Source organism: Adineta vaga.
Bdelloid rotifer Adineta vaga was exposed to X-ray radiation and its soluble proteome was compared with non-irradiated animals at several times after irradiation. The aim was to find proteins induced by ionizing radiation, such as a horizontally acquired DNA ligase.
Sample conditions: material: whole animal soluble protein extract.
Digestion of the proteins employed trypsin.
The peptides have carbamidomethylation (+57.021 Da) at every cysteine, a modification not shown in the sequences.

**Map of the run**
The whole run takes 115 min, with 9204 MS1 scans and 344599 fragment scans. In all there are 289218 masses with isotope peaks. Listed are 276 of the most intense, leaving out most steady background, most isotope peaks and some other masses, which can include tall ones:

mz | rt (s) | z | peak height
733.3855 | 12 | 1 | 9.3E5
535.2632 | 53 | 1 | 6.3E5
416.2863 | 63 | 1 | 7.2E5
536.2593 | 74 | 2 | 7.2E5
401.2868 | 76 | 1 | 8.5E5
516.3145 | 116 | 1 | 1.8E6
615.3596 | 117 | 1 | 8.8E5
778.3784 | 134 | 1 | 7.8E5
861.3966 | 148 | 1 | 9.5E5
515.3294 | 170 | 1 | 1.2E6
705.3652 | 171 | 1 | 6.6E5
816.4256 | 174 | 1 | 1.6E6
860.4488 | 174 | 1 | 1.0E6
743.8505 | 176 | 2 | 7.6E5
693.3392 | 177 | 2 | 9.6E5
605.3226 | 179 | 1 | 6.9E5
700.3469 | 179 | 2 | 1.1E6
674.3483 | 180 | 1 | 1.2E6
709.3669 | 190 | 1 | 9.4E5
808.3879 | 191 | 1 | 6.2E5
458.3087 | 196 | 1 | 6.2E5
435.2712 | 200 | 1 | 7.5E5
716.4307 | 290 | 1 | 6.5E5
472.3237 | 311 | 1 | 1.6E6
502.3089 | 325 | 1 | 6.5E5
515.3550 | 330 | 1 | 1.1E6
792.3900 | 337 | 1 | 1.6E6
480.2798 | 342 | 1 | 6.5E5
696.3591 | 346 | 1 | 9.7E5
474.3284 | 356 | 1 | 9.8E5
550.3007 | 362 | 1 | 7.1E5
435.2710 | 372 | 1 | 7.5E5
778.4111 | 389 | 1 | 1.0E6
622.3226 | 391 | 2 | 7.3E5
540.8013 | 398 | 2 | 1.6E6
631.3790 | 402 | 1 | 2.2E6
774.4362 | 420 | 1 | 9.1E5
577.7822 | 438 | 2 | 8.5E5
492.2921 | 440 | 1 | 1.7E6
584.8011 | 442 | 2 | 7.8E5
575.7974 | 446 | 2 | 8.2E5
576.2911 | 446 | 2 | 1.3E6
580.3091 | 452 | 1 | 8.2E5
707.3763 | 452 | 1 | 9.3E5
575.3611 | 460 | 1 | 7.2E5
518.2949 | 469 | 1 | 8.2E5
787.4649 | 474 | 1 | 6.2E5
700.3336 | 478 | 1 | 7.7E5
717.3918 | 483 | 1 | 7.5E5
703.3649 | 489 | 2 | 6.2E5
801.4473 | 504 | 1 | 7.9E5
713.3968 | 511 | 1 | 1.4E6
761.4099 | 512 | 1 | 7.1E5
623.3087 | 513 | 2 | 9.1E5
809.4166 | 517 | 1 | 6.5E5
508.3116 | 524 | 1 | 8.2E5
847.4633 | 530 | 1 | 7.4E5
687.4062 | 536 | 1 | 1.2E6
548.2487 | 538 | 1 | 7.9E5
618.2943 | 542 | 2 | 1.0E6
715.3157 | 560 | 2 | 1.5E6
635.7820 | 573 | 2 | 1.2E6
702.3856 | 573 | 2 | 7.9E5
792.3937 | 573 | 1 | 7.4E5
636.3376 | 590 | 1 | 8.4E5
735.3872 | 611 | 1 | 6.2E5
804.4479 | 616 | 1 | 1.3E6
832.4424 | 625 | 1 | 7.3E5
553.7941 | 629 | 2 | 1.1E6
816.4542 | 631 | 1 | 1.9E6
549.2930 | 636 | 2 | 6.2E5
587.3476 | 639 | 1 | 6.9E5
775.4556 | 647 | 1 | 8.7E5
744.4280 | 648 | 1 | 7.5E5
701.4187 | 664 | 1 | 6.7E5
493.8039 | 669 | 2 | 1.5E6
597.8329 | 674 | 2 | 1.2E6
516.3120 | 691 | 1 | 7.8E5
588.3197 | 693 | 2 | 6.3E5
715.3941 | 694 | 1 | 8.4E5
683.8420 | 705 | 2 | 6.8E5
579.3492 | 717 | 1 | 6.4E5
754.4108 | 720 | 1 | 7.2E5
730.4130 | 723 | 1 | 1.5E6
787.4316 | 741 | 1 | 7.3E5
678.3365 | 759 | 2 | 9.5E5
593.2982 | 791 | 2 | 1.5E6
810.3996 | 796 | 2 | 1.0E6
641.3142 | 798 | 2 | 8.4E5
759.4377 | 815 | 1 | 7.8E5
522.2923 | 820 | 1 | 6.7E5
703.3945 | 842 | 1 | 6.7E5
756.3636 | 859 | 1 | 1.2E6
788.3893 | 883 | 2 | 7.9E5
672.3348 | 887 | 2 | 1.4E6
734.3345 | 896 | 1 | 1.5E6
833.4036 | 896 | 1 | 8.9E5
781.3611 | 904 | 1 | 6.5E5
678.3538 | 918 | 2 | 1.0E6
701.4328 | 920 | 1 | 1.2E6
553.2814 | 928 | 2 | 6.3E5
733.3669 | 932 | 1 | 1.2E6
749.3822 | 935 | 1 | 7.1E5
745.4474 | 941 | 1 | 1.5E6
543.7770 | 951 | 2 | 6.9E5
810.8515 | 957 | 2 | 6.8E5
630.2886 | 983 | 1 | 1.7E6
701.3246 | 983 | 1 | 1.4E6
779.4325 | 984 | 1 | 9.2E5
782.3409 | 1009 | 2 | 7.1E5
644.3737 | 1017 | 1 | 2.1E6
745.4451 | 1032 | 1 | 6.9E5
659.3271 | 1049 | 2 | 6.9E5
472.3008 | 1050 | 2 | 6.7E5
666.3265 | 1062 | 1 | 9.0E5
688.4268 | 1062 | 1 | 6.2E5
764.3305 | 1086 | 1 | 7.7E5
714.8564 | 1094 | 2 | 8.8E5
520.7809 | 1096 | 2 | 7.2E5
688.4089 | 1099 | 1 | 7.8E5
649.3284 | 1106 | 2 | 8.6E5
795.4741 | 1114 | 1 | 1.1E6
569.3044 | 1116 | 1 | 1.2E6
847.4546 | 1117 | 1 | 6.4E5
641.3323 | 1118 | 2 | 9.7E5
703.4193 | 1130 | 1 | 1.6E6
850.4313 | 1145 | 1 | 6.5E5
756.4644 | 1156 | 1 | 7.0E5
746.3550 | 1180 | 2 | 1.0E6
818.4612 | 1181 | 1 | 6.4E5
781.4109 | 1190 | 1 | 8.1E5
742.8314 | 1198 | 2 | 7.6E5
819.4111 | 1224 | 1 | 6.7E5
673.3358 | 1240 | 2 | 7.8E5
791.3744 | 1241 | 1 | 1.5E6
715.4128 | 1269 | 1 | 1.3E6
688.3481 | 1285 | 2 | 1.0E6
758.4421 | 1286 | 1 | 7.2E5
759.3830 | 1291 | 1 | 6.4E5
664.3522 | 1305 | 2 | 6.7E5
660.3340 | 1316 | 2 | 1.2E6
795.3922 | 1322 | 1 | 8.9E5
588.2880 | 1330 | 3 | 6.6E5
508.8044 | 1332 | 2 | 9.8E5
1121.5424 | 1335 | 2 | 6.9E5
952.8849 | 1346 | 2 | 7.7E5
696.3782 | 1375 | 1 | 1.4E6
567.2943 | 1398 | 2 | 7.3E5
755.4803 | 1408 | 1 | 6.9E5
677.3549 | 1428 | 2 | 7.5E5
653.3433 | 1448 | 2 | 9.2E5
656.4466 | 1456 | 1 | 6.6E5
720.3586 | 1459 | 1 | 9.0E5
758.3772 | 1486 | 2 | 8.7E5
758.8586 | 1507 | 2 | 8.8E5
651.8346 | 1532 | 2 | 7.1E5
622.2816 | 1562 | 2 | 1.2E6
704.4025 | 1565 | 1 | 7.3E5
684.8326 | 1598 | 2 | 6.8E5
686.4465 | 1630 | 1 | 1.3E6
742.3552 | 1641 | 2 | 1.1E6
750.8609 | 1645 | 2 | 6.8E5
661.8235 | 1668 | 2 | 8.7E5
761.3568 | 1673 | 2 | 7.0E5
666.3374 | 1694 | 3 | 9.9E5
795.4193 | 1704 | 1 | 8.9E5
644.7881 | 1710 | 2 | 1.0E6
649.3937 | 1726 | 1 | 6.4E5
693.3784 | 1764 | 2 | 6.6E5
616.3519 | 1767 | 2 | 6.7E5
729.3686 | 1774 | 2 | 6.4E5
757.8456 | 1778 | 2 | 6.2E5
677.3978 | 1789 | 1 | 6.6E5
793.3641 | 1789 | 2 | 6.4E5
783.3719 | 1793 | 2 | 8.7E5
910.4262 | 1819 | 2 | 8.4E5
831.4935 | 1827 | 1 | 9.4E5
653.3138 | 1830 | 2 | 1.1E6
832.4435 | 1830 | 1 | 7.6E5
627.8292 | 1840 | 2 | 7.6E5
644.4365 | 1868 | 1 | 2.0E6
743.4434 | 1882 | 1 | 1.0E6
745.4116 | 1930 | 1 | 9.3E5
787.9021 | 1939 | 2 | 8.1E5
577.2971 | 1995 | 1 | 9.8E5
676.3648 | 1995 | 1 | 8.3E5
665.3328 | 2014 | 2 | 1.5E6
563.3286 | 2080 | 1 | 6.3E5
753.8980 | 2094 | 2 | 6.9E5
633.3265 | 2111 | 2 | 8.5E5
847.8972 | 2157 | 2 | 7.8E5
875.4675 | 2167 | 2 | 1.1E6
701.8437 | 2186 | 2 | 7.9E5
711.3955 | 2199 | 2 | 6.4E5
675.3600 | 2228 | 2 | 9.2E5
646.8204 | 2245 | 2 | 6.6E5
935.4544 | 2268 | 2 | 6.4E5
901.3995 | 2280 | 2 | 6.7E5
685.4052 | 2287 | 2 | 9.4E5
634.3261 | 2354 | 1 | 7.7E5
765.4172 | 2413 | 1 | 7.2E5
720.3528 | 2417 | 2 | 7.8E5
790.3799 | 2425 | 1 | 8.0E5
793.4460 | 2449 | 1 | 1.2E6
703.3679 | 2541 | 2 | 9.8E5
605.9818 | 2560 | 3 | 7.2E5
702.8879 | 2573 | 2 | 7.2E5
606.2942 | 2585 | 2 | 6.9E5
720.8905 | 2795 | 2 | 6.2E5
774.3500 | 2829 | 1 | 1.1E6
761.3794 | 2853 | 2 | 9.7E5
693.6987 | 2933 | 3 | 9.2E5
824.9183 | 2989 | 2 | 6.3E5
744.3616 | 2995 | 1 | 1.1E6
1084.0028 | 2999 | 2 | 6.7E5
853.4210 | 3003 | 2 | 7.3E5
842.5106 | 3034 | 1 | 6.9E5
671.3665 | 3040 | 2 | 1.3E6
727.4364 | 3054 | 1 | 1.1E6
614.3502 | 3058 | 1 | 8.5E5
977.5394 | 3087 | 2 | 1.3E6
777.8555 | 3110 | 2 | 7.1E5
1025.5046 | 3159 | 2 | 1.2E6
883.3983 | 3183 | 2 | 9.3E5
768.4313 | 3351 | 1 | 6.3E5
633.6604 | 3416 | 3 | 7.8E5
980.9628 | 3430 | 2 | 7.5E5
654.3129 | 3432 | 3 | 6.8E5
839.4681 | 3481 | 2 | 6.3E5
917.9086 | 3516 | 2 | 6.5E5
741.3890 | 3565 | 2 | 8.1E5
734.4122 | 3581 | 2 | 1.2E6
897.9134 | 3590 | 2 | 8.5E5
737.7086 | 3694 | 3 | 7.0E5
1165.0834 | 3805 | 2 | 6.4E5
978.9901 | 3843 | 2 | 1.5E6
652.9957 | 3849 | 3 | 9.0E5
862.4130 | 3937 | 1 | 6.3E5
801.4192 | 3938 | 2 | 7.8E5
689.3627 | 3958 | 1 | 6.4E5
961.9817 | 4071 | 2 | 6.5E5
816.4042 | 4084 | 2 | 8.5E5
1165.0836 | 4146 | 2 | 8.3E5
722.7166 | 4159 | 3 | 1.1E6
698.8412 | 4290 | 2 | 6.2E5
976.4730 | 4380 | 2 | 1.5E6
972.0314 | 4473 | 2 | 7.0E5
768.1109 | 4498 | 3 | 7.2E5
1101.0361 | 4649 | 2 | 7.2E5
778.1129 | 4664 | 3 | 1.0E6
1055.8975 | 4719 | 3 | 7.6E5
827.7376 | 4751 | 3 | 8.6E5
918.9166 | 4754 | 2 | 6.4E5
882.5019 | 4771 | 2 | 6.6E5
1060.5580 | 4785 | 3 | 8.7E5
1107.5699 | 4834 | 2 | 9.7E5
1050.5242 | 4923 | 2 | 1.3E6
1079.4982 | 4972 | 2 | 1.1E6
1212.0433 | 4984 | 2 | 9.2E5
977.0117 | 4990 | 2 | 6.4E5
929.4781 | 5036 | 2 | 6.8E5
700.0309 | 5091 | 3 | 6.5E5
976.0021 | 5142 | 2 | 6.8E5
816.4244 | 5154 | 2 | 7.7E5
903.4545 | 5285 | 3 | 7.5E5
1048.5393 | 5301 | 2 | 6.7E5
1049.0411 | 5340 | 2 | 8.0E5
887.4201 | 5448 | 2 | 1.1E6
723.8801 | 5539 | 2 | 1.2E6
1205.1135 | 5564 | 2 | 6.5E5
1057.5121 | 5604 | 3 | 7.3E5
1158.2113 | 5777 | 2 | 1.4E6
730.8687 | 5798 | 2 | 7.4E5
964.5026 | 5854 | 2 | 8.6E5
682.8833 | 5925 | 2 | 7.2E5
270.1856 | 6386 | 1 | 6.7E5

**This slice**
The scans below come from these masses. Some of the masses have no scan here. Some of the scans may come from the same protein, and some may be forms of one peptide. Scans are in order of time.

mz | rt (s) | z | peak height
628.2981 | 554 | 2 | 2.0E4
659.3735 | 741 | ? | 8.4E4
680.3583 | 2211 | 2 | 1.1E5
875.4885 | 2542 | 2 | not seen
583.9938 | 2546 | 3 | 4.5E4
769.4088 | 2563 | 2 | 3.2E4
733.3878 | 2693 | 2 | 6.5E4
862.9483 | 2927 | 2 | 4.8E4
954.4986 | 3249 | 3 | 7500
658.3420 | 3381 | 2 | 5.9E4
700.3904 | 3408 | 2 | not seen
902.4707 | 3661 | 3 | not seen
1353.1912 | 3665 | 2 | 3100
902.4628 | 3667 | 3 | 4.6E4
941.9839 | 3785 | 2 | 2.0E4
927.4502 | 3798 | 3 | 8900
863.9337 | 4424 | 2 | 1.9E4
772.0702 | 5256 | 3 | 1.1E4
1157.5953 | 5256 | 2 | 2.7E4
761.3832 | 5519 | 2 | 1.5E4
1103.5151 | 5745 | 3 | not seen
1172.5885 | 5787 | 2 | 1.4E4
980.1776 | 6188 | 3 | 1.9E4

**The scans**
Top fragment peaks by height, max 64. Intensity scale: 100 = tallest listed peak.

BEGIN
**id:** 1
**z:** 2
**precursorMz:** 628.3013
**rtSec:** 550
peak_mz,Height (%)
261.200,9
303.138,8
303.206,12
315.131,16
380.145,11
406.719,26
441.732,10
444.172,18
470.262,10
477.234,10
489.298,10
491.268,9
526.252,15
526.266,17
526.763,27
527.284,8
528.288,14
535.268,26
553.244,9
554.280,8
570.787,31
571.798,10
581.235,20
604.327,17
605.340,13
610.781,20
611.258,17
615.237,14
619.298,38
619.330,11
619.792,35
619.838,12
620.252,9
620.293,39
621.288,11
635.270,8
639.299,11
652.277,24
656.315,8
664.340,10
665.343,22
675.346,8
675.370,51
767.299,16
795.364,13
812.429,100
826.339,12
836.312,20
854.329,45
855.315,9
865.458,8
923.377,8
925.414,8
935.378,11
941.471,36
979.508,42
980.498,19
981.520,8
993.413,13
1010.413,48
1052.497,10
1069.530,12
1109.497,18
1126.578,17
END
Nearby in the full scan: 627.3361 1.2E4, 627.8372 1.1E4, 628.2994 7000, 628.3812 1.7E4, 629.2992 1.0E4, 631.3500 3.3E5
Proposed sequence: DAQEHADSVGVK
Conf.: very high
Source protein: a variant or close relative of Eukaryotic translation initiation factor 5B (XAT740_LOCUS28897, A0A815DV22, Adineta ricciae)
Ion assignments: 303.206: y3; 315.131: b3; 406.719: y8(2+); 444.172: b4; 489.298: y5; 526.266: y10-H2O(2+); 526.763: y10-NH3(2+); 535.268: y10(2+); 570.787: y11(2+); 581.235: b5; 604.327: y6; 619.298: p-H2O(2+); 619.792: p-NH3(2+); 620.293: p-NH3(2+)+i; 652.277: b6; 675.370: y7; 767.299: b7; 812.429: y8; 826.339: a8; 836.312: b8-H2O; 854.329: b8; 935.378: b9-H2O; 941.471: y9; 1010.413: b10; 1052.497: y10-NH3; 1069.530: y10; 1109.497: b11

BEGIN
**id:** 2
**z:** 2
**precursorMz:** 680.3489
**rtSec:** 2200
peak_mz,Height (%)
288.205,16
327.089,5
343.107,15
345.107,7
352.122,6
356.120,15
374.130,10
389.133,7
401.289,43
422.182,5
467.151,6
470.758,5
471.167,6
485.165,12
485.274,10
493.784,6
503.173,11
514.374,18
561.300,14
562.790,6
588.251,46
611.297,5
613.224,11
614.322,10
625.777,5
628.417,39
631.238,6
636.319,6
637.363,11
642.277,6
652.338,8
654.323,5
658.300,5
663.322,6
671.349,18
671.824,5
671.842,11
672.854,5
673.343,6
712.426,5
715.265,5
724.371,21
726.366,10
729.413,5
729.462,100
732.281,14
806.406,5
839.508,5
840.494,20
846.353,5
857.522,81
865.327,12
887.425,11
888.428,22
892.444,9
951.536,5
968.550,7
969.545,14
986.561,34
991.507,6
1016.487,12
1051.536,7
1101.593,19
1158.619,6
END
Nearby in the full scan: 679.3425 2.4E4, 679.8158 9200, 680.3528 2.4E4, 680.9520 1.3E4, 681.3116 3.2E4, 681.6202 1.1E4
Proposed sequence: GGSGDEQTNILLR
Conf.: very high
Source protein: Protein unc-45 homolog B (JYZ213_LOCUS18041, A0A814JK94, Adineta steineri)
Ion assignments: 288.205: y2; 356.120: b5-H2O; 374.130: b5; 389.133: internal-SGDE; 401.289: y3; 485.165: b6-H2O; 485.274: y8-NH3(2+); 493.784: y8(2+); 503.173: b6; 514.374: y4; 613.224: b7-H2O; 614.322: y11-H2O(2+); 628.417: y5; 631.238: b7; 671.349: p-H2O(2+); 671.842: p-NH3(2+); 712.426: y6-NH3; 715.265: b8-NH3; 729.462: y6; 732.281: b8; 839.508: y7-H2O; 840.494: y7-NH3; 857.522: y7; 968.550: y8-H2O; 969.545: y8-NH3; 986.561: y8; 1101.593: y9; 1158.619: y10

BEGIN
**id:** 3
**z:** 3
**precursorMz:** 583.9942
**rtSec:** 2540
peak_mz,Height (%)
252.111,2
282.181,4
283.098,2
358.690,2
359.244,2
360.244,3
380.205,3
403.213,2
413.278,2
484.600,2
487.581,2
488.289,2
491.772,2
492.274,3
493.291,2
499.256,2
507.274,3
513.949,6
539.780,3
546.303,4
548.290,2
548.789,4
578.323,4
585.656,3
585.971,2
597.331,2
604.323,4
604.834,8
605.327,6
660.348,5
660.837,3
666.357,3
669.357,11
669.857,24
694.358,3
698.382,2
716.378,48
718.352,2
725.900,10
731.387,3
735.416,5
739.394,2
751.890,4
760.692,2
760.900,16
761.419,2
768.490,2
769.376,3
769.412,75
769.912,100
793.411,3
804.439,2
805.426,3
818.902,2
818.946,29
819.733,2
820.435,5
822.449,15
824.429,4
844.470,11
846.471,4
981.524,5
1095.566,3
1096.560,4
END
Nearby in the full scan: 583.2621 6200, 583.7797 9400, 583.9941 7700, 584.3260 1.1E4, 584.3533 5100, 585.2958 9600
Proposed sequence: IVSIELNHKPMEIAR
Conf.: very high
Source protein: a variant or close relative of Eukaryotic translation initiation factor 5B (XAT740_LOCUS28897, A0A815DV22, Adineta ricciae)
Ion assignments: 252.111: internal-NH; 282.181: b3-H2O; 358.690: y6(2+); 359.244: y3; 380.205: internal-NHK; 413.278: b4; 488.289: y4; 493.291: internal-LNHK; 539.780: y9-NH3(2+); 546.303: y14(3+); 548.290: y9(2+); 578.323: p-NH3(3+); 604.834: y10(2+); 660.348: y11-H2O(2+); 660.837: y11-NH3(2+); 669.357: y11(2+); 716.378: y6; 725.900: y12(2+); 760.900: y13-NH3(2+); 769.412: y13(2+); 769.912: y13(2+)+i; 818.946: y14(2+); 844.470: y7; 981.524: y8; 1095.566: y9

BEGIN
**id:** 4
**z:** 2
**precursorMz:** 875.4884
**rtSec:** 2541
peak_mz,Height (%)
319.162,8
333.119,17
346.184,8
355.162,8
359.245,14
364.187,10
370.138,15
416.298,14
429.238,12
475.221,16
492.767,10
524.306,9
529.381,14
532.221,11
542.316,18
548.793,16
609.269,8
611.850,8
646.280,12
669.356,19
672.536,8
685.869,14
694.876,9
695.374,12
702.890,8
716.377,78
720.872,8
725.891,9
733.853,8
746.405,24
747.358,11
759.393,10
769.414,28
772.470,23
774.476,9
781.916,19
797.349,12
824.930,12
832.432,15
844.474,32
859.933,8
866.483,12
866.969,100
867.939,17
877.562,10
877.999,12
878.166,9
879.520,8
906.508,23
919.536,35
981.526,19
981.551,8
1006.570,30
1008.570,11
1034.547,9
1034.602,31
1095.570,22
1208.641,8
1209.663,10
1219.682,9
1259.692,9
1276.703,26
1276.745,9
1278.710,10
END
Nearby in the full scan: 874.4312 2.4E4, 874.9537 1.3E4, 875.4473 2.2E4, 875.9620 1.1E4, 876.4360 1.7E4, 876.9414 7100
The same neutral mass as scan 3, in a different charge state and at about the same time. Shared peaks include that scan's y3, y6, y7, y8, y9, y11(2+), y12(2+) and y13(2+).
Proposed sequence: IVSIELNHKPMEIAR
Conf.: very high
Source protein: a variant or close relative of Eukaryotic translation initiation factor 5B (XAT740_LOCUS28897, A0A815DV22, Adineta ricciae)
Ion assignments: 359.245: y3; 429.238: internal-VSIE; 524.306: b5-H2O; 542.316: b5; 669.356: y11(2+); 716.377: y6; 725.891: y12(2+); 769.414: y13(2+); 844.474: y7; 866.483: p-H2O(2+); 866.969: p-NH3(2+); 906.508: b8; 981.526: y8; 1034.602: b9; 1095.570: y9; 1208.641: y10

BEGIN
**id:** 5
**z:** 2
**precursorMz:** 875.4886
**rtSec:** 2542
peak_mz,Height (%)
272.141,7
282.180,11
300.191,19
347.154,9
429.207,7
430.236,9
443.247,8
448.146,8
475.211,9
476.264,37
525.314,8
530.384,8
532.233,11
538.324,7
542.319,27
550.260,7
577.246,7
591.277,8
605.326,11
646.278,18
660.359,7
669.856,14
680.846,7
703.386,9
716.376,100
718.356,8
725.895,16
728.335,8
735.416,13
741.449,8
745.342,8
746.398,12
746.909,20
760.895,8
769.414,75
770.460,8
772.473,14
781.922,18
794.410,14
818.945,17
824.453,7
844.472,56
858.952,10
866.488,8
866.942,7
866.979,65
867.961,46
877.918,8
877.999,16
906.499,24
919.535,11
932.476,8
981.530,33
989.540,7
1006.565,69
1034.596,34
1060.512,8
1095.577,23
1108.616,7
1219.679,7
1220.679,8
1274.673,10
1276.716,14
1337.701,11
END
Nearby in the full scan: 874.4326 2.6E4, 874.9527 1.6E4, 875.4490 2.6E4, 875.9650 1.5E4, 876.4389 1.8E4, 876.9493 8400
Same precursor as scan 4 and at about the same time. Recurring here: scan 4's b8, b9, y6, y7, y8, y9, y12(2+) and y13(2+).
Proposed sequence: IVSIELNHKPMEIAR
Conf.: very high
Source protein: a variant or close relative of Eukaryotic translation initiation factor 5B (XAT740_LOCUS28897, A0A815DV22, Adineta ricciae)
Ion assignments: 282.180: b3-H2O; 300.191: b3; 443.247: internal-SIEL; 542.319: b5; 716.376: y6; 725.895: y12(2+); 760.895: y13-NH3(2+); 769.414: y13(2+); 818.945: y14(2+); 844.472: y7; 866.488: p-H2O(2+); 866.979: p-NH3(2+); 906.499: b8; 981.530: y8; 1034.596: b9; 1095.577: y9; 1337.701: y11

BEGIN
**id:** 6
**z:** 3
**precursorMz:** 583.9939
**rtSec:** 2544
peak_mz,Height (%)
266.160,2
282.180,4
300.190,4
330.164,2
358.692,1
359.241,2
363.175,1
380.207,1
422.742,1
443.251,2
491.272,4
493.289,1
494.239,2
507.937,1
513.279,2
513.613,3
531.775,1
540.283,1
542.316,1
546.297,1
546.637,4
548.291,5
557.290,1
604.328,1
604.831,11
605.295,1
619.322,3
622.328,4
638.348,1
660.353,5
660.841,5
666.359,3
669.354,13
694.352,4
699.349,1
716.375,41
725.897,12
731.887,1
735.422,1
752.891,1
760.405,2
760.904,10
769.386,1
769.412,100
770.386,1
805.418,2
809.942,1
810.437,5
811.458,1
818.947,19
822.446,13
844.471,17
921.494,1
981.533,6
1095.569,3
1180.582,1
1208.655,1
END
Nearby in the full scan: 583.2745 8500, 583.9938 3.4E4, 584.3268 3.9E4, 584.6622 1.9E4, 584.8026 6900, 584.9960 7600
The same precursor as scan 3 and at about the same time. The peaks in common include that scan's y9, y9(2+), y10(2+), y11(2+), y12(2+), y13(2+), y14(2+) and y14(3+).
Proposed sequence: IVSIELNHKPMEIAR
Conf.: very high
Source protein: a variant or close relative of Eukaryotic translation initiation factor 5B (XAT740_LOCUS28897, A0A815DV22, Adineta ricciae)
Ion assignments: 266.160: internal-HK; 282.180: b3-H2O; 300.190: b3; 330.164: internal-SIE; 358.692: y6(2+); 359.241: y3; 380.207: internal-NHK; 422.742: y7(2+); 443.251: internal-SIEL; 491.272: y8(2+); 493.289: internal-LNHK; 494.239: internal-ELNH; 513.279: y13(3+); 513.613: y13(3+)+i; 542.316: b5; 546.297: y14(3+); 548.291: y9(2+); 604.831: y10(2+); 619.322: y5; 660.353: y11-H2O(2+); 660.841: y11-NH3(2+); 669.354: y11(2+); 699.349: y6-NH3; 716.375: y6; 725.897: y12(2+); 760.405: y13-H2O(2+); 760.904: y13-NH3(2+); 769.412: y13(2+); 809.942: y14-H2O(2+); 810.437: y14-NH3(2+); 818.947: y14(2+); 844.471: y7; 981.533: y8; 1095.569: y9; 1208.655: y10

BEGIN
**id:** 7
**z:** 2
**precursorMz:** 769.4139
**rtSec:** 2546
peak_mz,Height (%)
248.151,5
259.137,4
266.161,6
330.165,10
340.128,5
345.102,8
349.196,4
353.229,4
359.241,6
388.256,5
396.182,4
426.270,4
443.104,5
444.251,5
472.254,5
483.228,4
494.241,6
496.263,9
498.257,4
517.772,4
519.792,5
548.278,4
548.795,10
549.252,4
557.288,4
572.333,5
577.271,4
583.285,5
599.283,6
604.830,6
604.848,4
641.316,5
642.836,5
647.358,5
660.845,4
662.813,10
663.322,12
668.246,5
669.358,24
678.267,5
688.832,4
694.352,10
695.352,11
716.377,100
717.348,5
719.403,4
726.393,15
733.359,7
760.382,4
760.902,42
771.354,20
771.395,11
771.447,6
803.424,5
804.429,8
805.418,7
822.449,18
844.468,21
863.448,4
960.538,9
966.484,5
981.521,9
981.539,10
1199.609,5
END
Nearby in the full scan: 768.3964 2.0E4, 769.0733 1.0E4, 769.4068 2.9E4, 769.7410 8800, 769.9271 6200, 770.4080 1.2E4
Compared with scan 6, this peptide measures about 212.15 Da lighter. Shared peaks include scan 6's y3, y6, y7, y8, y10(2+) and y11(2+). Moved by the same mass: scan 6's b5 to 330.165 (b3 here).
Proposed sequence: SIELNHKPMEIAR
Conf.: very high
Source protein: a variant or close relative of Eukaryotic translation initiation factor 5B (XAT740_LOCUS28897, A0A815DV22, Adineta ricciae)
Ion assignments: 266.161: internal-HK; 330.165: b3; 359.241: y3; 557.288: b5; 604.830: y10(2+); 660.845: y11-NH3(2+); 669.358: y11(2+); 694.352: b6; 716.377: y6; 760.902: p-NH3(2+); 804.429: b7-H2O; 805.418: b7-NH3; 822.449: b7; 844.468: y7; 981.539: y8

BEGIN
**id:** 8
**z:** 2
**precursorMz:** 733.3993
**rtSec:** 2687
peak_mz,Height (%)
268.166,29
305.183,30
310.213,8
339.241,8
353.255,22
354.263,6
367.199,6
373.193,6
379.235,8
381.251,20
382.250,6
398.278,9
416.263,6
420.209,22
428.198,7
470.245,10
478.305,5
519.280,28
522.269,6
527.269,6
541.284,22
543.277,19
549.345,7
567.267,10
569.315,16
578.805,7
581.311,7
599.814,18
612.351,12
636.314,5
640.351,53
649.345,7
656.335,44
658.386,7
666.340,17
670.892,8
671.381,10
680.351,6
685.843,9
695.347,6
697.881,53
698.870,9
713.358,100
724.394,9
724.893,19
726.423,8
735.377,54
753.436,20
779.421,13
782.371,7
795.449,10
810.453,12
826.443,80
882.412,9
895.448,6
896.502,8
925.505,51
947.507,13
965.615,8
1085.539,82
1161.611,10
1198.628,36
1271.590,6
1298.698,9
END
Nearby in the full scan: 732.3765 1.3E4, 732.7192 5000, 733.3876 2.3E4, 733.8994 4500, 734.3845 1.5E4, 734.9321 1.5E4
Proposed sequence: APVICVLGHVDTGK
Conf.: very high
Source protein: Eukaryotic translation initiation factor 5B (XAT740_LOCUS28897, A0A815DV22, Adineta ricciae)
Ion assignments: 268.166: b3; 305.183: y3; 310.213: internal-PVI; 353.255: a4; 373.193: internal-VIC; 381.251: b4; 420.209: y4; 470.245: internal-PVIC; 519.280: y5; 541.284: b5; 543.277: y10(2+); 569.315: internal-PVICV; 581.311: b11(2+); 599.814: y11(2+); 612.351: a6; 640.351: b6; 649.345: y12(2+); 656.335: y6; 695.347: y7-H2O; 697.881: y13(2+); 713.358: y7; 724.394: p-H2O(2+); 724.893: p-NH3(2+); 753.436: b7; 810.453: b8; 826.443: y8; 925.505: y9; 947.507: b9; 1085.539: y10; 1161.611: b11; 1198.628: y11

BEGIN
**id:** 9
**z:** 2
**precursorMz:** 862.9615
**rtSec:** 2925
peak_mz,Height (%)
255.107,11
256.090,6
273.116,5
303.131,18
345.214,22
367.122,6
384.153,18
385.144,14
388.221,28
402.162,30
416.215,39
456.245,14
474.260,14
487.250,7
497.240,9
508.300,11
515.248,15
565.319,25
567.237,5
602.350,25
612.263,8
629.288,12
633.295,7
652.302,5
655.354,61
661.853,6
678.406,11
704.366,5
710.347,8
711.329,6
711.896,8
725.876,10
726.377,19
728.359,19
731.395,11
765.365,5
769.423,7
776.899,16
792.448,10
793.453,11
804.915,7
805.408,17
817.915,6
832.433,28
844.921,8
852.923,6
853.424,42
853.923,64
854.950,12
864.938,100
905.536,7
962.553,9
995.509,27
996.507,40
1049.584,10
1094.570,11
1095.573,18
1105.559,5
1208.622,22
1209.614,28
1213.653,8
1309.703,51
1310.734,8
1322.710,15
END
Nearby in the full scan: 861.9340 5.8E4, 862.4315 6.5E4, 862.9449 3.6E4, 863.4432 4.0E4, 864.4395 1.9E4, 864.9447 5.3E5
Proposed sequence: TSNIP[+15.9949]YAGINIGPVHR
Conf.: low
Source protein: Eukaryotic translation initiation factor 5B (XAT740_LOCUS28897, A0A815DV22, Adineta ricciae), if the peptide is right
Ion assignments: 303.131: b3; 388.221: a4; 416.215: b4; 508.300: y4; 565.319: y5; 655.354: y12(2+); 678.406: y6; 711.896: y13(2+); 792.448: y7; 905.536: y8; 962.553: y9; 1309.703: y12

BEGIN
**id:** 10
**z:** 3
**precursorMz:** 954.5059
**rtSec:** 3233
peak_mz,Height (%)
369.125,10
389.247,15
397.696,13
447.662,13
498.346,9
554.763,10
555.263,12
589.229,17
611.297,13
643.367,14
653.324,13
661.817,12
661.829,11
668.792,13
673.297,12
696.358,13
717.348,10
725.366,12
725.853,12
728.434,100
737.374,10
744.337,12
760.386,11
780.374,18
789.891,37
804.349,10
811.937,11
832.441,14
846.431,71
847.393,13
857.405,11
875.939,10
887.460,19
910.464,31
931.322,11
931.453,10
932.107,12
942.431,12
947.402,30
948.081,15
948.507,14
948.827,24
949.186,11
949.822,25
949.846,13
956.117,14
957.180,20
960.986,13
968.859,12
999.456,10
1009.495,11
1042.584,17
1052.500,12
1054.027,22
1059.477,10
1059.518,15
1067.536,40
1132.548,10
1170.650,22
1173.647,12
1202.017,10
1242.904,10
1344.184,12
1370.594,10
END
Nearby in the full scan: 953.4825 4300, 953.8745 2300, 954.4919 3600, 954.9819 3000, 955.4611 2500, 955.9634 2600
Proposed sequence: RTHVQDGEAGGITQQIGATNVPLETIR
Conf.: very high
Source protein: Eukaryotic translation initiation factor 5B (XAT740_LOCUS28897, A0A815DV22, Adineta ricciae)
Ion assignments: 389.247: y3; 397.696: b7(2+); 554.763: b11(2+); 555.263: b11(2+)+i; 611.297: b12(2+); 653.324: b13-NH3(2+); 661.829: b13(2+); 717.348: b14-NH3(2+); 725.853: b14(2+); 728.434: y6; 737.374: b6; 789.891: b15(2+); 811.937: y15-H2O(2+); 846.431: b16(2+); 910.464: b18(2+); 948.507: p-H2O(3+); 948.827: p-NH3(3+); 960.986: b19(2+); 1009.495: b20-NH3(2+); 1042.584: y9; 1067.536: b21(2+); 1170.650: y11; 1344.184: b26(2+)

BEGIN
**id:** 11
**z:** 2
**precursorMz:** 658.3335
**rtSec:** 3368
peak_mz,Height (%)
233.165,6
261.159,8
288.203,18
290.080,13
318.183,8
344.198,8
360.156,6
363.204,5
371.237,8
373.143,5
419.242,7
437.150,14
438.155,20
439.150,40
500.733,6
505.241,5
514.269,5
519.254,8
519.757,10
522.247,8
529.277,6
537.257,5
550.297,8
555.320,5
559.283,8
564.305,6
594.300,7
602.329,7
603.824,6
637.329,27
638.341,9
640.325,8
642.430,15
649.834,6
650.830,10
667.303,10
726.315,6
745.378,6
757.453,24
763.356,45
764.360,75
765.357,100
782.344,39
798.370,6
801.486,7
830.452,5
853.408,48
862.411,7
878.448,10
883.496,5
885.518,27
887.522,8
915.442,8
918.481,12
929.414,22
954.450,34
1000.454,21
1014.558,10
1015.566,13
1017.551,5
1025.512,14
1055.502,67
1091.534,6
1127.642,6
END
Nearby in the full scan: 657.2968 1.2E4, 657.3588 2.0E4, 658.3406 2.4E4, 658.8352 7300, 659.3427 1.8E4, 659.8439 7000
Proposed sequence: FLTTSESFDIR
Conf.: high
Source protein: Protein unc-45 homolog B (JYZ213_LOCUS18041, A0A814JK94, Adineta steineri)
Ion assignments: 233.165: a2; 261.159: b2; 288.203: y2; 344.198: b3-H2O; 519.254: y9-H2O(2+); 519.757: y9-H2O(2+)+i; 550.297: b5; 637.329: y5; 853.408: y7; 954.450: y8; 1055.502: y9

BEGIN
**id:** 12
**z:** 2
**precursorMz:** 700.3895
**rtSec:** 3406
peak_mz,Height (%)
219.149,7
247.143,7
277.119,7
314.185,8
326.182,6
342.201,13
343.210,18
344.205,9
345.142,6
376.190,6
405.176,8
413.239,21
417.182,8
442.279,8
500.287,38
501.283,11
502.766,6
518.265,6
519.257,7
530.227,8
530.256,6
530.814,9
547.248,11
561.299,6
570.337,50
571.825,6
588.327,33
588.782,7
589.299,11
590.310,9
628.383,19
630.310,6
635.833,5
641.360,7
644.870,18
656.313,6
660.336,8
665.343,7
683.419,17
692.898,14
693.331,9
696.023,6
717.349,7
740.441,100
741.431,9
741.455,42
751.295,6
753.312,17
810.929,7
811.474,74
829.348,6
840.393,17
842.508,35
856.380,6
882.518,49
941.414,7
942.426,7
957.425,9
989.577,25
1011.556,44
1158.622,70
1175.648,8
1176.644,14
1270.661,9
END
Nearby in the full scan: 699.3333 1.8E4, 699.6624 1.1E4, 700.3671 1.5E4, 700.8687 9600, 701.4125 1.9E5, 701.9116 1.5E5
Proposed sequence: IQFEAAGIQVPAR
Conf.: very high
Source protein: a variant or close relative of Eukaryotic translation initiation factor 5B (XAT740_LOCUS28897, A0A815DV22, Adineta ricciae)
Ion assignments: 277.119: internal-FE; 326.182: y3-NH3; 343.210: y3; 405.176: internal-QFE; 442.279: y4; 518.265: b4; 561.299: a5; 570.337: y5; 589.299: b5; 660.336: b6; 683.419: y6; 717.349: b7; 740.441: y7; 811.474: y8; 882.518: y9; 1011.556: y10; 1158.622: y11

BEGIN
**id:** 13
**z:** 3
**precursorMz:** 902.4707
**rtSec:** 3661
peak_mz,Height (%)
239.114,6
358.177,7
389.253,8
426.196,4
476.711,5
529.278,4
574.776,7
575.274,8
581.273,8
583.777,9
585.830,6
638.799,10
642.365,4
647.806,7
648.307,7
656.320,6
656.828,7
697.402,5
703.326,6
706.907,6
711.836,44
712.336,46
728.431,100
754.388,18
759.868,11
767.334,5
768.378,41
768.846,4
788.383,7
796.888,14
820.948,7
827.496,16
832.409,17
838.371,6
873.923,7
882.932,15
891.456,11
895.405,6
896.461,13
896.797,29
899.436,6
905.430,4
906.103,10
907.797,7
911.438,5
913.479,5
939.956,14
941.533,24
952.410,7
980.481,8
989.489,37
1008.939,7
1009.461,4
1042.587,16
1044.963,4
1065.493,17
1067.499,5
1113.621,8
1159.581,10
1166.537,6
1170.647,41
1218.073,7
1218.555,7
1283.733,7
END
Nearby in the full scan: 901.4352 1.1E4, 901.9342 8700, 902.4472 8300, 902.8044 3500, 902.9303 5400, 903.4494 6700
Against scan 10, this peptide measures about 156.11 Da lighter. The peaks in common include scan 10's y3, y6, y9 and y11. Moved by the same mass, divided by the ion's charge: scan 10's b6 to 581.273 (b5 here), b11(2+) to 476.711 (b10(2+) here), b13(2+) to 583.777 (b12(2+) here), b14(2+) to 647.806 (b13(2+) here), b15(2+) to 711.836 (b14(2+) here).
Proposed sequence: THVQDGEAGGITQQIGATNVPLETIR
Conf.: very high
Source protein: Eukaryotic translation initiation factor 5B (XAT740_LOCUS28897, A0A815DV22, Adineta ricciae)
Ion assignments: 239.114: b2; 389.253: y3; 476.711: b10(2+); 574.776: b12-H2O(2+); 575.274: b12-NH3(2+); 581.273: b5; 583.777: b12(2+); 585.830: y11(2+); 638.799: b13-H2O(2+); 642.365: y12(2+); 647.806: b13(2+); 648.307: b13(2+)+i; 697.402: y13-H2O(2+); 703.326: b14-NH3(2+); 711.836: b14(2+); 712.336: b14(2+)+i; 728.431: y6; 759.868: b15-NH3(2+); 767.334: b7; 768.378: b15(2+); 788.383: b16-NH3(2+); 796.888: b16(2+); 820.948: y15(2+); 827.496: y7; 832.409: b17(2+); 838.371: b8; 873.923: b18-H2O(2+); 882.932: b18(2+); 895.405: b9; 896.461: p-H2O(3+); 896.797: p-NH3(3+); 939.956: b19(2+); 941.533: y8; 952.410: b10; 980.481: b20-H2O(2+); 989.489: b20(2+); 1042.587: y9; 1065.493: b11; 1113.621: y10; 1166.537: b12; 1170.647: y11; 1283.733: y12

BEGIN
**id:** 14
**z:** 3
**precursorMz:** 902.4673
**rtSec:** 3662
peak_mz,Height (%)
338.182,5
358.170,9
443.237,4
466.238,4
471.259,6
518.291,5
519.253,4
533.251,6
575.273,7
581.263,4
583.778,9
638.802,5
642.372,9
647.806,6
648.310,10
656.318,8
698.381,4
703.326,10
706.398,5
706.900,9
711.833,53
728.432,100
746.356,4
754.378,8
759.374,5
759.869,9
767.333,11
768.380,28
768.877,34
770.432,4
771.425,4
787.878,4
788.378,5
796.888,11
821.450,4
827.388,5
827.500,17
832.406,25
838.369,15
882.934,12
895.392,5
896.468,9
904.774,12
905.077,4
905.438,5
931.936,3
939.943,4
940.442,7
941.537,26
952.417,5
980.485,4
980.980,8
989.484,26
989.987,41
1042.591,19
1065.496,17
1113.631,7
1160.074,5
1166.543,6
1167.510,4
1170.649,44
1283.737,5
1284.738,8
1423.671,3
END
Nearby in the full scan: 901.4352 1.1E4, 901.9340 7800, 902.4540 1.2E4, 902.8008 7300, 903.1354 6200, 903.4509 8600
Same precursor as scan 13 and at about the same time. Recurring here: scan 13's y6, y7, y8, y9, y10, y11, y12 and y12(2+).
Proposed sequence: THVQDGEAGGITQQIGATNVPLETIR
Conf.: very high
Source protein: Eukaryotic translation initiation factor 5B (XAT740_LOCUS28897, A0A815DV22, Adineta ricciae)
Ion assignments: 338.182: b3; 358.170: internal-TQQ; 466.238: b4; 471.259: internal-ITQQ; 518.291: y4; 533.251: b11(2+); 581.263: b5; 583.778: b12(2+); 638.802: b13-H2O(2+); 642.372: y12(2+); 647.806: b13(2+); 703.326: b14-NH3(2+); 706.398: y13(2+); 711.833: b14(2+); 728.432: y6; 759.374: b15-H2O(2+); 759.869: b15-NH3(2+); 767.333: b7; 768.380: b15(2+); 768.877: b15(2+)+i; 770.432: y14(2+); 787.878: b16-H2O(2+); 788.378: b16-NH3(2+); 796.888: b16(2+); 827.500: y7; 832.406: b17(2+); 838.369: b8; 882.934: b18(2+); 895.392: b9; 896.468: p-H2O(3+); 939.943: b19(2+); 940.442: b19(2+)+i; 941.537: y8; 952.417: b10; 980.485: b20-H2O(2+); 980.980: b20-NH3(2+); 989.484: b20(2+); 989.987: b20(2+)+i; 1042.591: y9; 1065.496: b11; 1113.631: y10; 1166.543: b12; 1170.649: y11; 1283.737: y12

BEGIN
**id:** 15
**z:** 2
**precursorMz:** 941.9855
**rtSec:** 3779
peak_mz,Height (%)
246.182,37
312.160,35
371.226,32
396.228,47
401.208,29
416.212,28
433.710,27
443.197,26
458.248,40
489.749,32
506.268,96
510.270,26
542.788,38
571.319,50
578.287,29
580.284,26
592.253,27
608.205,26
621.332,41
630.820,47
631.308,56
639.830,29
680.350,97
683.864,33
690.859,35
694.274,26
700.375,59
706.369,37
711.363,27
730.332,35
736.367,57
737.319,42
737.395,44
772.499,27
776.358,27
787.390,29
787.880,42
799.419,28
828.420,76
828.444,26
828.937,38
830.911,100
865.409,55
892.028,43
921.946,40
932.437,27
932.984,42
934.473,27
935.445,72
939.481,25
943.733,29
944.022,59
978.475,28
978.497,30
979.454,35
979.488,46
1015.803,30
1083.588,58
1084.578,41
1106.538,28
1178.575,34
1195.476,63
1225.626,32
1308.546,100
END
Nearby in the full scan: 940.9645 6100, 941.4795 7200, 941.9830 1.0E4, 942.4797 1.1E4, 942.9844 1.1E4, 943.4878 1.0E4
Proposed sequence: RLSYTDELQATVMEVK
Conf.: very high
Source protein: Eukaryotic translation initiation factor 5B (XAT740_LOCUS28897, A0A815DV22, Adineta ricciae)
Ion assignments: 246.182: y2; 489.749: b8(2+); 506.268: y4; 580.284: b10-H2O(2+); 621.332: b5; 630.820: b11-H2O(2+); 631.308: b11-NH3(2+); 639.830: b11(2+); 680.350: b12-H2O(2+); 736.367: b6; 865.409: b7; 932.984: p-H2O(2+); 978.497: b8; 1106.538: b9

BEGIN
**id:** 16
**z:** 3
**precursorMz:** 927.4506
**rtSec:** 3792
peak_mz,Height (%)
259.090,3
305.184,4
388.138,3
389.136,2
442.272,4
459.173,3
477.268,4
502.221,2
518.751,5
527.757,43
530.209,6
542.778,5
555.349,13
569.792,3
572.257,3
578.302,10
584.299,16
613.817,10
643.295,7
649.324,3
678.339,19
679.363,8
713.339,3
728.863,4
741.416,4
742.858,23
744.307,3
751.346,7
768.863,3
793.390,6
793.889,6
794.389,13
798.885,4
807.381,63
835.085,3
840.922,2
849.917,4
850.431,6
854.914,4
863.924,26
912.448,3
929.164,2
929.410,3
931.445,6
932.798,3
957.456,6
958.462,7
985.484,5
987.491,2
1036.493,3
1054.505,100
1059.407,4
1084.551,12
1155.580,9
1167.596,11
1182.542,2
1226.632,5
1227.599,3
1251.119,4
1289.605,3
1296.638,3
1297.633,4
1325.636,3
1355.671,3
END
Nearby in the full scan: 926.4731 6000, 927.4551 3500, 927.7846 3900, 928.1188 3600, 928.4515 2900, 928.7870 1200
Proposed sequence: no confident match

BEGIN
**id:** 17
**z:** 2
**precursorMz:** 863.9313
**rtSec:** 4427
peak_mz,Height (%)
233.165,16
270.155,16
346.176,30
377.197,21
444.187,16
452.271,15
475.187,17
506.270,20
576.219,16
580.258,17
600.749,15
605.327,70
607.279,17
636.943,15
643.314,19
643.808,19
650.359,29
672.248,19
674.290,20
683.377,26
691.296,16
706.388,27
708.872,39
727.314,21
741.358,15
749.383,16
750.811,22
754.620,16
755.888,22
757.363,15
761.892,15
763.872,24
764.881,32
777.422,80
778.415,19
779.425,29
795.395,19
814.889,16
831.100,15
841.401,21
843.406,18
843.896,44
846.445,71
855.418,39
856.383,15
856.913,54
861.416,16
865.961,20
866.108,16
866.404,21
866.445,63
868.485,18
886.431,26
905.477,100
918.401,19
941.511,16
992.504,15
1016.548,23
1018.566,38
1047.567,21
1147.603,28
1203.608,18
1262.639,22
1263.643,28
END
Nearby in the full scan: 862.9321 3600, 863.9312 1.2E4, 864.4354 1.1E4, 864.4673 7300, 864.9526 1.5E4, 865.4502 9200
Proposed sequence: LSYTDELQATVMEVK
Conf.: very high
Source protein: Eukaryotic translation initiation factor 5B (XAT740_LOCUS28897, A0A815DV22, Adineta ricciae)
Ion assignments: 346.176: b3-H2O; 506.270: y4; 580.258: b5; 605.327: y5; 691.296: b6-H2O; 706.388: y6; 763.872: y13(2+); 777.422: y7; 855.418: p-NH3(2+); 905.477: y8; 1018.566: y9; 1147.603: y10; 1203.608: b11-H2O; 1262.639: y11; 1263.643: y11+i

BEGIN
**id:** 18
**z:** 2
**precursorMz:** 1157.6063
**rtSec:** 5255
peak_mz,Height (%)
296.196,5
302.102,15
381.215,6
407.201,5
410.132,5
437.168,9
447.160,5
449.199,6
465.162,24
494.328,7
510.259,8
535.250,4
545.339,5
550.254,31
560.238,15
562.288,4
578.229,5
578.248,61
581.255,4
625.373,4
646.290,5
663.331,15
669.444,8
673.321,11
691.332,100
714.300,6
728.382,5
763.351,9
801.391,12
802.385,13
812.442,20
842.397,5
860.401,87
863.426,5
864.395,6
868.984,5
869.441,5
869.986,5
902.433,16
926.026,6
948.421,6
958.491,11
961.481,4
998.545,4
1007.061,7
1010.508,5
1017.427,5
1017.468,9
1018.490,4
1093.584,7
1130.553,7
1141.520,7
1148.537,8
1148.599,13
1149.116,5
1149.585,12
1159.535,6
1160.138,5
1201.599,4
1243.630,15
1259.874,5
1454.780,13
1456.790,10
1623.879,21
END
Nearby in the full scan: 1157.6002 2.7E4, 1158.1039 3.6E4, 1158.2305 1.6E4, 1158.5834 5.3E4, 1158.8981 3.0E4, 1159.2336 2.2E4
Proposed sequence: EGEFIIPGLLIIDTPGHESFK with an M+2 precursor
Conf.: high
Source protein: a variant or close relative of Eukaryotic translation initiation factor 5B (XAT740_LOCUS28897, A0A815DV22, Adineta ricciae)
Ion assignments: 381.215: y3; 510.259: y4; 801.391: y7; 812.442: y15(2+); 868.984: y16(2+); 902.433: y8; 1017.468: y9; 1130.553: y10; 1243.630: y11; 1623.879: y15

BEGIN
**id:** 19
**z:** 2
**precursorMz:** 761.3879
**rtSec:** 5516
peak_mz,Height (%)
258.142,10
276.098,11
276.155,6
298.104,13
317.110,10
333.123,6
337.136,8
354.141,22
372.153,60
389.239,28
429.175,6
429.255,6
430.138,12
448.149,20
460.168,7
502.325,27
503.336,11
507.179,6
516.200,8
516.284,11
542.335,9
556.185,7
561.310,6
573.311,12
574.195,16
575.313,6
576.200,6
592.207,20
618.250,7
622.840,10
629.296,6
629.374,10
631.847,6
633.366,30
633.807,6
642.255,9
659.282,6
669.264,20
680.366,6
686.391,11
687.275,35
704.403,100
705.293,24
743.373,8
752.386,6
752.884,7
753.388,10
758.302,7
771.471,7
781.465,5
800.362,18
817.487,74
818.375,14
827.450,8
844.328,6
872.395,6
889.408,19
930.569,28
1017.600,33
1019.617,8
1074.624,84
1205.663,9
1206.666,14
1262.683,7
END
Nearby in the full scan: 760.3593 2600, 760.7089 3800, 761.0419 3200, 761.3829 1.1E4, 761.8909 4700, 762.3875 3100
Proposed sequence: SGDGMGSLIAMIIEK
Conf.: very high
Source protein: a variant or close relative of Eukaryotic translation initiation factor 5B (XAT740_LOCUS28897, A0A815DV22, Adineta ricciae)
Ion assignments: 258.142: y2-H2O; 276.155: y2; 317.110: b4; 333.123: internal-GMGS; 389.239: y3; 429.255: internal-LIAM; 430.138: b5-H2O; 448.149: b5; 502.325: y4; 574.195: b7-H2O; 592.207: b7; 622.840: y12-H2O(2+); 631.847: y12(2+); 633.366: y5; 686.391: y6-H2O; 687.275: b8-H2O; 704.403: y6; 705.293: b8; 752.386: p-H2O(2+); 752.884: p-H2O(2+)+i; 753.388: p-H2O(2+)+2i; 800.362: b9-H2O; 817.487: y7; 818.375: b9; 889.408: b10; 930.569: y8; 1017.600: y9; 1074.624: y10; 1205.663: y11; 1262.683: y12

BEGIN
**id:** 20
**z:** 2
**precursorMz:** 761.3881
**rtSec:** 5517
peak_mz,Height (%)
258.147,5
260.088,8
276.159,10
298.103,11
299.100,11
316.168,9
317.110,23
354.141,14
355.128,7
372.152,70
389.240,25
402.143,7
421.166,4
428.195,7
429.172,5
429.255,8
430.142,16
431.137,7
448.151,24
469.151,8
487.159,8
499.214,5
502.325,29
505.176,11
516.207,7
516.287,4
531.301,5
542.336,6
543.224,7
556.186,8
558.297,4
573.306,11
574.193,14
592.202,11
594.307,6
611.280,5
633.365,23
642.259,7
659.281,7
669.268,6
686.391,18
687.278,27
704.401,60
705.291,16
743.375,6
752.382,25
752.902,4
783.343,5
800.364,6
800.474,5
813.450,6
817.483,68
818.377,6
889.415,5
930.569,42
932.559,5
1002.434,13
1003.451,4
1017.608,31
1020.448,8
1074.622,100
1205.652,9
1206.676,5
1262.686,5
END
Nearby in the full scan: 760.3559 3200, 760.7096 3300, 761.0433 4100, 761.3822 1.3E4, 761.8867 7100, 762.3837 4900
The same precursor as scan 19 and at about the same time. Shared peaks include that scan's y5, y6, y7, y8, y9, y10, y11 and y12.
Proposed sequence: SGDGMGSLIAMIIEK
Conf.: very high
Source protein: a variant or close relative of Eukaryotic translation initiation factor 5B (XAT740_LOCUS28897, A0A815DV22, Adineta ricciae)
Ion assignments: 258.147: y2-H2O; 260.088: b3; 276.159: y2; 299.100: b4-H2O; 316.168: internal-IAM; 317.110: b4; 389.240: y3; 429.255: internal-LIAM; 430.142: b5-H2O; 448.151: b5; 487.159: b6-H2O; 502.325: y4; 505.176: b6; 574.193: b7-H2O; 592.202: b7; 633.365: y5; 686.391: y6-H2O; 687.278: b8-H2O; 704.401: y6; 705.291: b8; 752.382: p-H2O(2+); 800.364: b9-H2O; 817.483: y7; 818.377: b9; 889.415: b10; 930.569: y8; 1002.434: b11-H2O; 1017.608: y9; 1020.448: b11; 1074.622: y10; 1205.652: y11; 1262.686: y12

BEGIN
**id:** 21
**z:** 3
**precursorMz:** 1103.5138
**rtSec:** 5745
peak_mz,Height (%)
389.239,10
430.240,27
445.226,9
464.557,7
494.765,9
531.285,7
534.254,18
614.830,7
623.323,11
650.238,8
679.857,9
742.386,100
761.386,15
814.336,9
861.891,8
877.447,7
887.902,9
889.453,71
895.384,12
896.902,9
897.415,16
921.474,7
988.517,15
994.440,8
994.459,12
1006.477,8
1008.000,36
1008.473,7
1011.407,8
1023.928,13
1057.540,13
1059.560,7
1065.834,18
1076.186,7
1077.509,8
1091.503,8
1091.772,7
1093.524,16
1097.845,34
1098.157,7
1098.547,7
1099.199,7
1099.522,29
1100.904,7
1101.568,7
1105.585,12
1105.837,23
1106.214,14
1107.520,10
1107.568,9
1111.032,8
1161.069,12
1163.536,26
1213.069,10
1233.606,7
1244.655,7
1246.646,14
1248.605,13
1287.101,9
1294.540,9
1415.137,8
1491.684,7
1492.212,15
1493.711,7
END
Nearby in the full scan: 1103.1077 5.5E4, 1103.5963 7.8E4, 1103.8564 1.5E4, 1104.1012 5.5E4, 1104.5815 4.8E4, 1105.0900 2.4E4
Proposed sequence: NPDPNEFYSMVPTSAHSGDGMGSLIAMIIEK
Conf.: low
Source protein: a variant or close relative of Eukaryotic translation initiation factor 5B (XAT740_LOCUS28897, A0A815DV22, Adineta ricciae), if the peptide is right
Ion assignments: 389.239: y3; 650.238: b6-NH3; 761.386: y15(2+); 814.336: b7; 1008.000: y20(2+); 1023.928: b19(2+); 1057.540: y21(2+); 1097.845: p-NH3(3+); 1294.540: b11

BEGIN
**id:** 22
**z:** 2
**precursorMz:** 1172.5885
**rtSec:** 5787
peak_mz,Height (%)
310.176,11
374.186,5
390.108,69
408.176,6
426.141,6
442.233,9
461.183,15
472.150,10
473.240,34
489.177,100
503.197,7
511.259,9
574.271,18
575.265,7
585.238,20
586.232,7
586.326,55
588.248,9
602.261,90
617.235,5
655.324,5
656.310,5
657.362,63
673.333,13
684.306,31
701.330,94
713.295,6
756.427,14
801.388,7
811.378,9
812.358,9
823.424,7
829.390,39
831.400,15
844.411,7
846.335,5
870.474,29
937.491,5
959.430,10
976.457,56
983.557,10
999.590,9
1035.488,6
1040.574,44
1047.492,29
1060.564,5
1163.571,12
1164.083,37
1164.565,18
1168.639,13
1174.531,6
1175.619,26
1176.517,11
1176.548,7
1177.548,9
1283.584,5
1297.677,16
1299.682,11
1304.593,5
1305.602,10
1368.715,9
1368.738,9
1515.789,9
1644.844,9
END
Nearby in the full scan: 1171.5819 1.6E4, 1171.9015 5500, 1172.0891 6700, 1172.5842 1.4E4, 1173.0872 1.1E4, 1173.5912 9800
Proposed sequence: CNDVIVQFAEQGLNVALYYK
Conf.: very high
Source protein: Eukaryotic translation initiation factor 5B (XAT740_LOCUS28897, A0A815DV22, Adineta ricciae)
Ion assignments: 310.176: y2; 390.108: b3; 442.233: internal-NDVI; 461.183: a4; 472.150: b4-NH3; 473.240: y3; 489.177: b4; 511.259: internal-ALYY; 585.238: b5-NH3; 586.326: y4; 602.261: b5; 657.362: y5; 673.333: a6; 684.306: b6-NH3; 701.330: b6; 756.427: y6; 801.388: a7; 811.378: b7-H2O; 812.358: b7-NH3; 829.390: b7; 870.474: y7; 959.430: b8-NH3; 976.457: b8; 983.557: y8; 1040.574: y9; 1047.492: b9; 1163.571: p-H2O(2+); 1164.083: p-NH3(2+); 1168.639: y10; 1176.548: b10; 1177.548: b10+i; 1297.677: y11; 1304.593: b11; 1368.715: y12; 1515.789: y13

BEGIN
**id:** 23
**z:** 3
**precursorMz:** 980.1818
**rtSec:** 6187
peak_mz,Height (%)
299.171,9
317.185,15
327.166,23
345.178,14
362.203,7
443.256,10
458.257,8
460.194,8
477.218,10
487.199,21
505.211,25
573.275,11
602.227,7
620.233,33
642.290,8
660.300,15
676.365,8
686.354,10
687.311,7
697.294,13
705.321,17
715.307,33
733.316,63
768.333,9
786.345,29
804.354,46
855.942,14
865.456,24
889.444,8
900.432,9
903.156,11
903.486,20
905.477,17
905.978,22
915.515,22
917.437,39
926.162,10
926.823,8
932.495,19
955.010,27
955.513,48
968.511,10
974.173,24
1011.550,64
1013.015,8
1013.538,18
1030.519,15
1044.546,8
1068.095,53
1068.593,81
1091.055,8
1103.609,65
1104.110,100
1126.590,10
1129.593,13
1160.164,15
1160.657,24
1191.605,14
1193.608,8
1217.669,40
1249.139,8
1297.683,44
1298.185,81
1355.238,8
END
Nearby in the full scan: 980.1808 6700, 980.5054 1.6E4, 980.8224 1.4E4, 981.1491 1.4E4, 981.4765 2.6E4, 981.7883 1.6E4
Proposed sequence: GSSLCDLAILVVDLMHGIEPQTLESIK
Conf.: low
Alternatives: GSSLCDLAILVVDLMHGLEPQTLESIK (very low)
Source protein: a variant or close relative of Eukaryotic translation initiation factor 5B (XAT740_LOCUS28897, A0A815DV22, Adineta ricciae)
Ion assignments (top candidate): 327.166: b4-H2O; 345.178: b4; 458.257: y8(2+); 487.199: b5-H2O; 505.211: b5; 602.227: b6-H2O; 620.233: b6; 676.365: y12(2+); 705.321: a7; 715.307: b7-H2O; 733.316: b7; 786.345: b8-H2O; 804.354: b8; 855.942: y15(2+); 889.444: a9; 903.156: y24(3+); 903.486: y24(3+)+i; 905.477: y16(2+); 905.978: y16(2+)+i; 915.515: y8; 917.437: b9; 955.010: y17(2+); 955.513: y17(2+)+i; 974.173: p-H2O(3+); 1011.550: y18(2+); 1030.519: b10; 1044.546: y9; 1068.095: y19(2+); 1068.593: y19(2+)+i; 1103.609: y20(2+); 1104.110: y20(2+)+i; 1129.593: b11; 1160.164: y21(2+); 1160.657: y21(2+)+i; 1217.669: y22(2+); 1297.683: y23(2+); 1298.185: y23(2+)+i

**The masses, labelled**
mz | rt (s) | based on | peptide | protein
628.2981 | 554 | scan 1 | DAQEHADSVGVK | a variant or close relative of Eukaryotic translation initiation factor 5B (A0A815DV22)
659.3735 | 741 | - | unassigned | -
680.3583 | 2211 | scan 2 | GGSGDEQTNILLR | Protein unc-45 homolog B (A0A814JK94)
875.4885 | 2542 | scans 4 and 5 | IVSIELNHKPMEIAR | a variant or close relative of Eukaryotic translation initiation factor 5B (A0A815DV22)
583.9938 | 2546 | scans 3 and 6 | IVSIELNHKPMEIAR | a variant or close relative of Eukaryotic translation initiation factor 5B (A0A815DV22)
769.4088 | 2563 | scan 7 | SIELNHKPMEIAR | a variant or close relative of Eukaryotic translation initiation factor 5B (A0A815DV22)
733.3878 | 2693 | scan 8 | APVICVLGHVDTGK | Eukaryotic translation initiation factor 5B (A0A815DV22)
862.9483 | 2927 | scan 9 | TSNIP[+15.9949]YAGINIGPVHR (uncertain) | Eukaryotic translation initiation factor 5B (A0A815DV22), if the peptide is right
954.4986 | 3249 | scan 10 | RTHVQDGEAGGITQQIGATNVPLETIR | Eukaryotic translation initiation factor 5B (A0A815DV22)
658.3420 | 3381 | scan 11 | FLTTSESFDIR | Protein unc-45 homolog B (A0A814JK94)
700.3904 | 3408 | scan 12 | IQFEAAGIQVPAR | a variant or close relative of Eukaryotic translation initiation factor 5B (A0A815DV22)
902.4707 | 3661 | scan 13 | THVQDGEAGGITQQIGATNVPLETIR | Eukaryotic translation initiation factor 5B (A0A815DV22)
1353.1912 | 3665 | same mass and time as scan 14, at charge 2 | THVQDGEAGGITQQIGATNVPLETIR | Eukaryotic translation initiation factor 5B (A0A815DV22)
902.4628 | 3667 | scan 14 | THVQDGEAGGITQQIGATNVPLETIR | Eukaryotic translation initiation factor 5B (A0A815DV22)
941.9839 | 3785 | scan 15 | RLSYTDELQATVMEVK | Eukaryotic translation initiation factor 5B (A0A815DV22)
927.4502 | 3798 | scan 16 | unassigned | -
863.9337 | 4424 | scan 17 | LSYTDELQATVMEVK | Eukaryotic translation initiation factor 5B (A0A815DV22)
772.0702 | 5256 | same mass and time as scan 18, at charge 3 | EGEFIIPGLLIIDTPGHESFK with an M+2 precursor | a variant or close relative of Eukaryotic translation initiation factor 5B (A0A815DV22)
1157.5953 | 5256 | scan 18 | EGEFIIPGLLIIDTPGHESFK with an M+2 precursor | a variant or close relative of Eukaryotic translation initiation factor 5B (A0A815DV22)
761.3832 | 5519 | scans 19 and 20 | SGDGMGSLIAMIIEK | a variant or close relative of Eukaryotic translation initiation factor 5B (A0A815DV22)
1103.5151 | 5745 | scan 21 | NPDPNEFYSMVPTSAHSGDGMGSLIAMIIEK (uncertain) | a variant or close relative of Eukaryotic translation initiation factor 5B (A0A815DV22), if the peptide is right
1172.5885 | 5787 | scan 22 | CNDVIVQFAEQGLNVALYYK | Eukaryotic translation initiation factor 5B (A0A815DV22)
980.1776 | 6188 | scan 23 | GSSLCDLAILVVDLMHGIEPQTLESIK (I or L uncertain) | a variant or close relative of Eukaryotic translation initiation factor 5B (A0A815DV22)

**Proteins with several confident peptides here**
- Scans 1, 3, 4, 5, 6, 7, 8, 10, 12, 13, 14, 15, 17, 18, 19, 20, 22 and 23: 13 peptides of Eukaryotic translation initiation factor 5B (XAT740_LOCUS28897, A0A815DV22, Adineta ricciae) or of its close relatives. Scans 9 and 21 may belong here too.
- Scans 2 and 11: 2 peptides of Protein unc-45 homolog B (JYZ213_LOCUS18041, A0A814JK94, Adineta steineri). These scans cover residues 119-131 and 845-855 of its 1292 residues.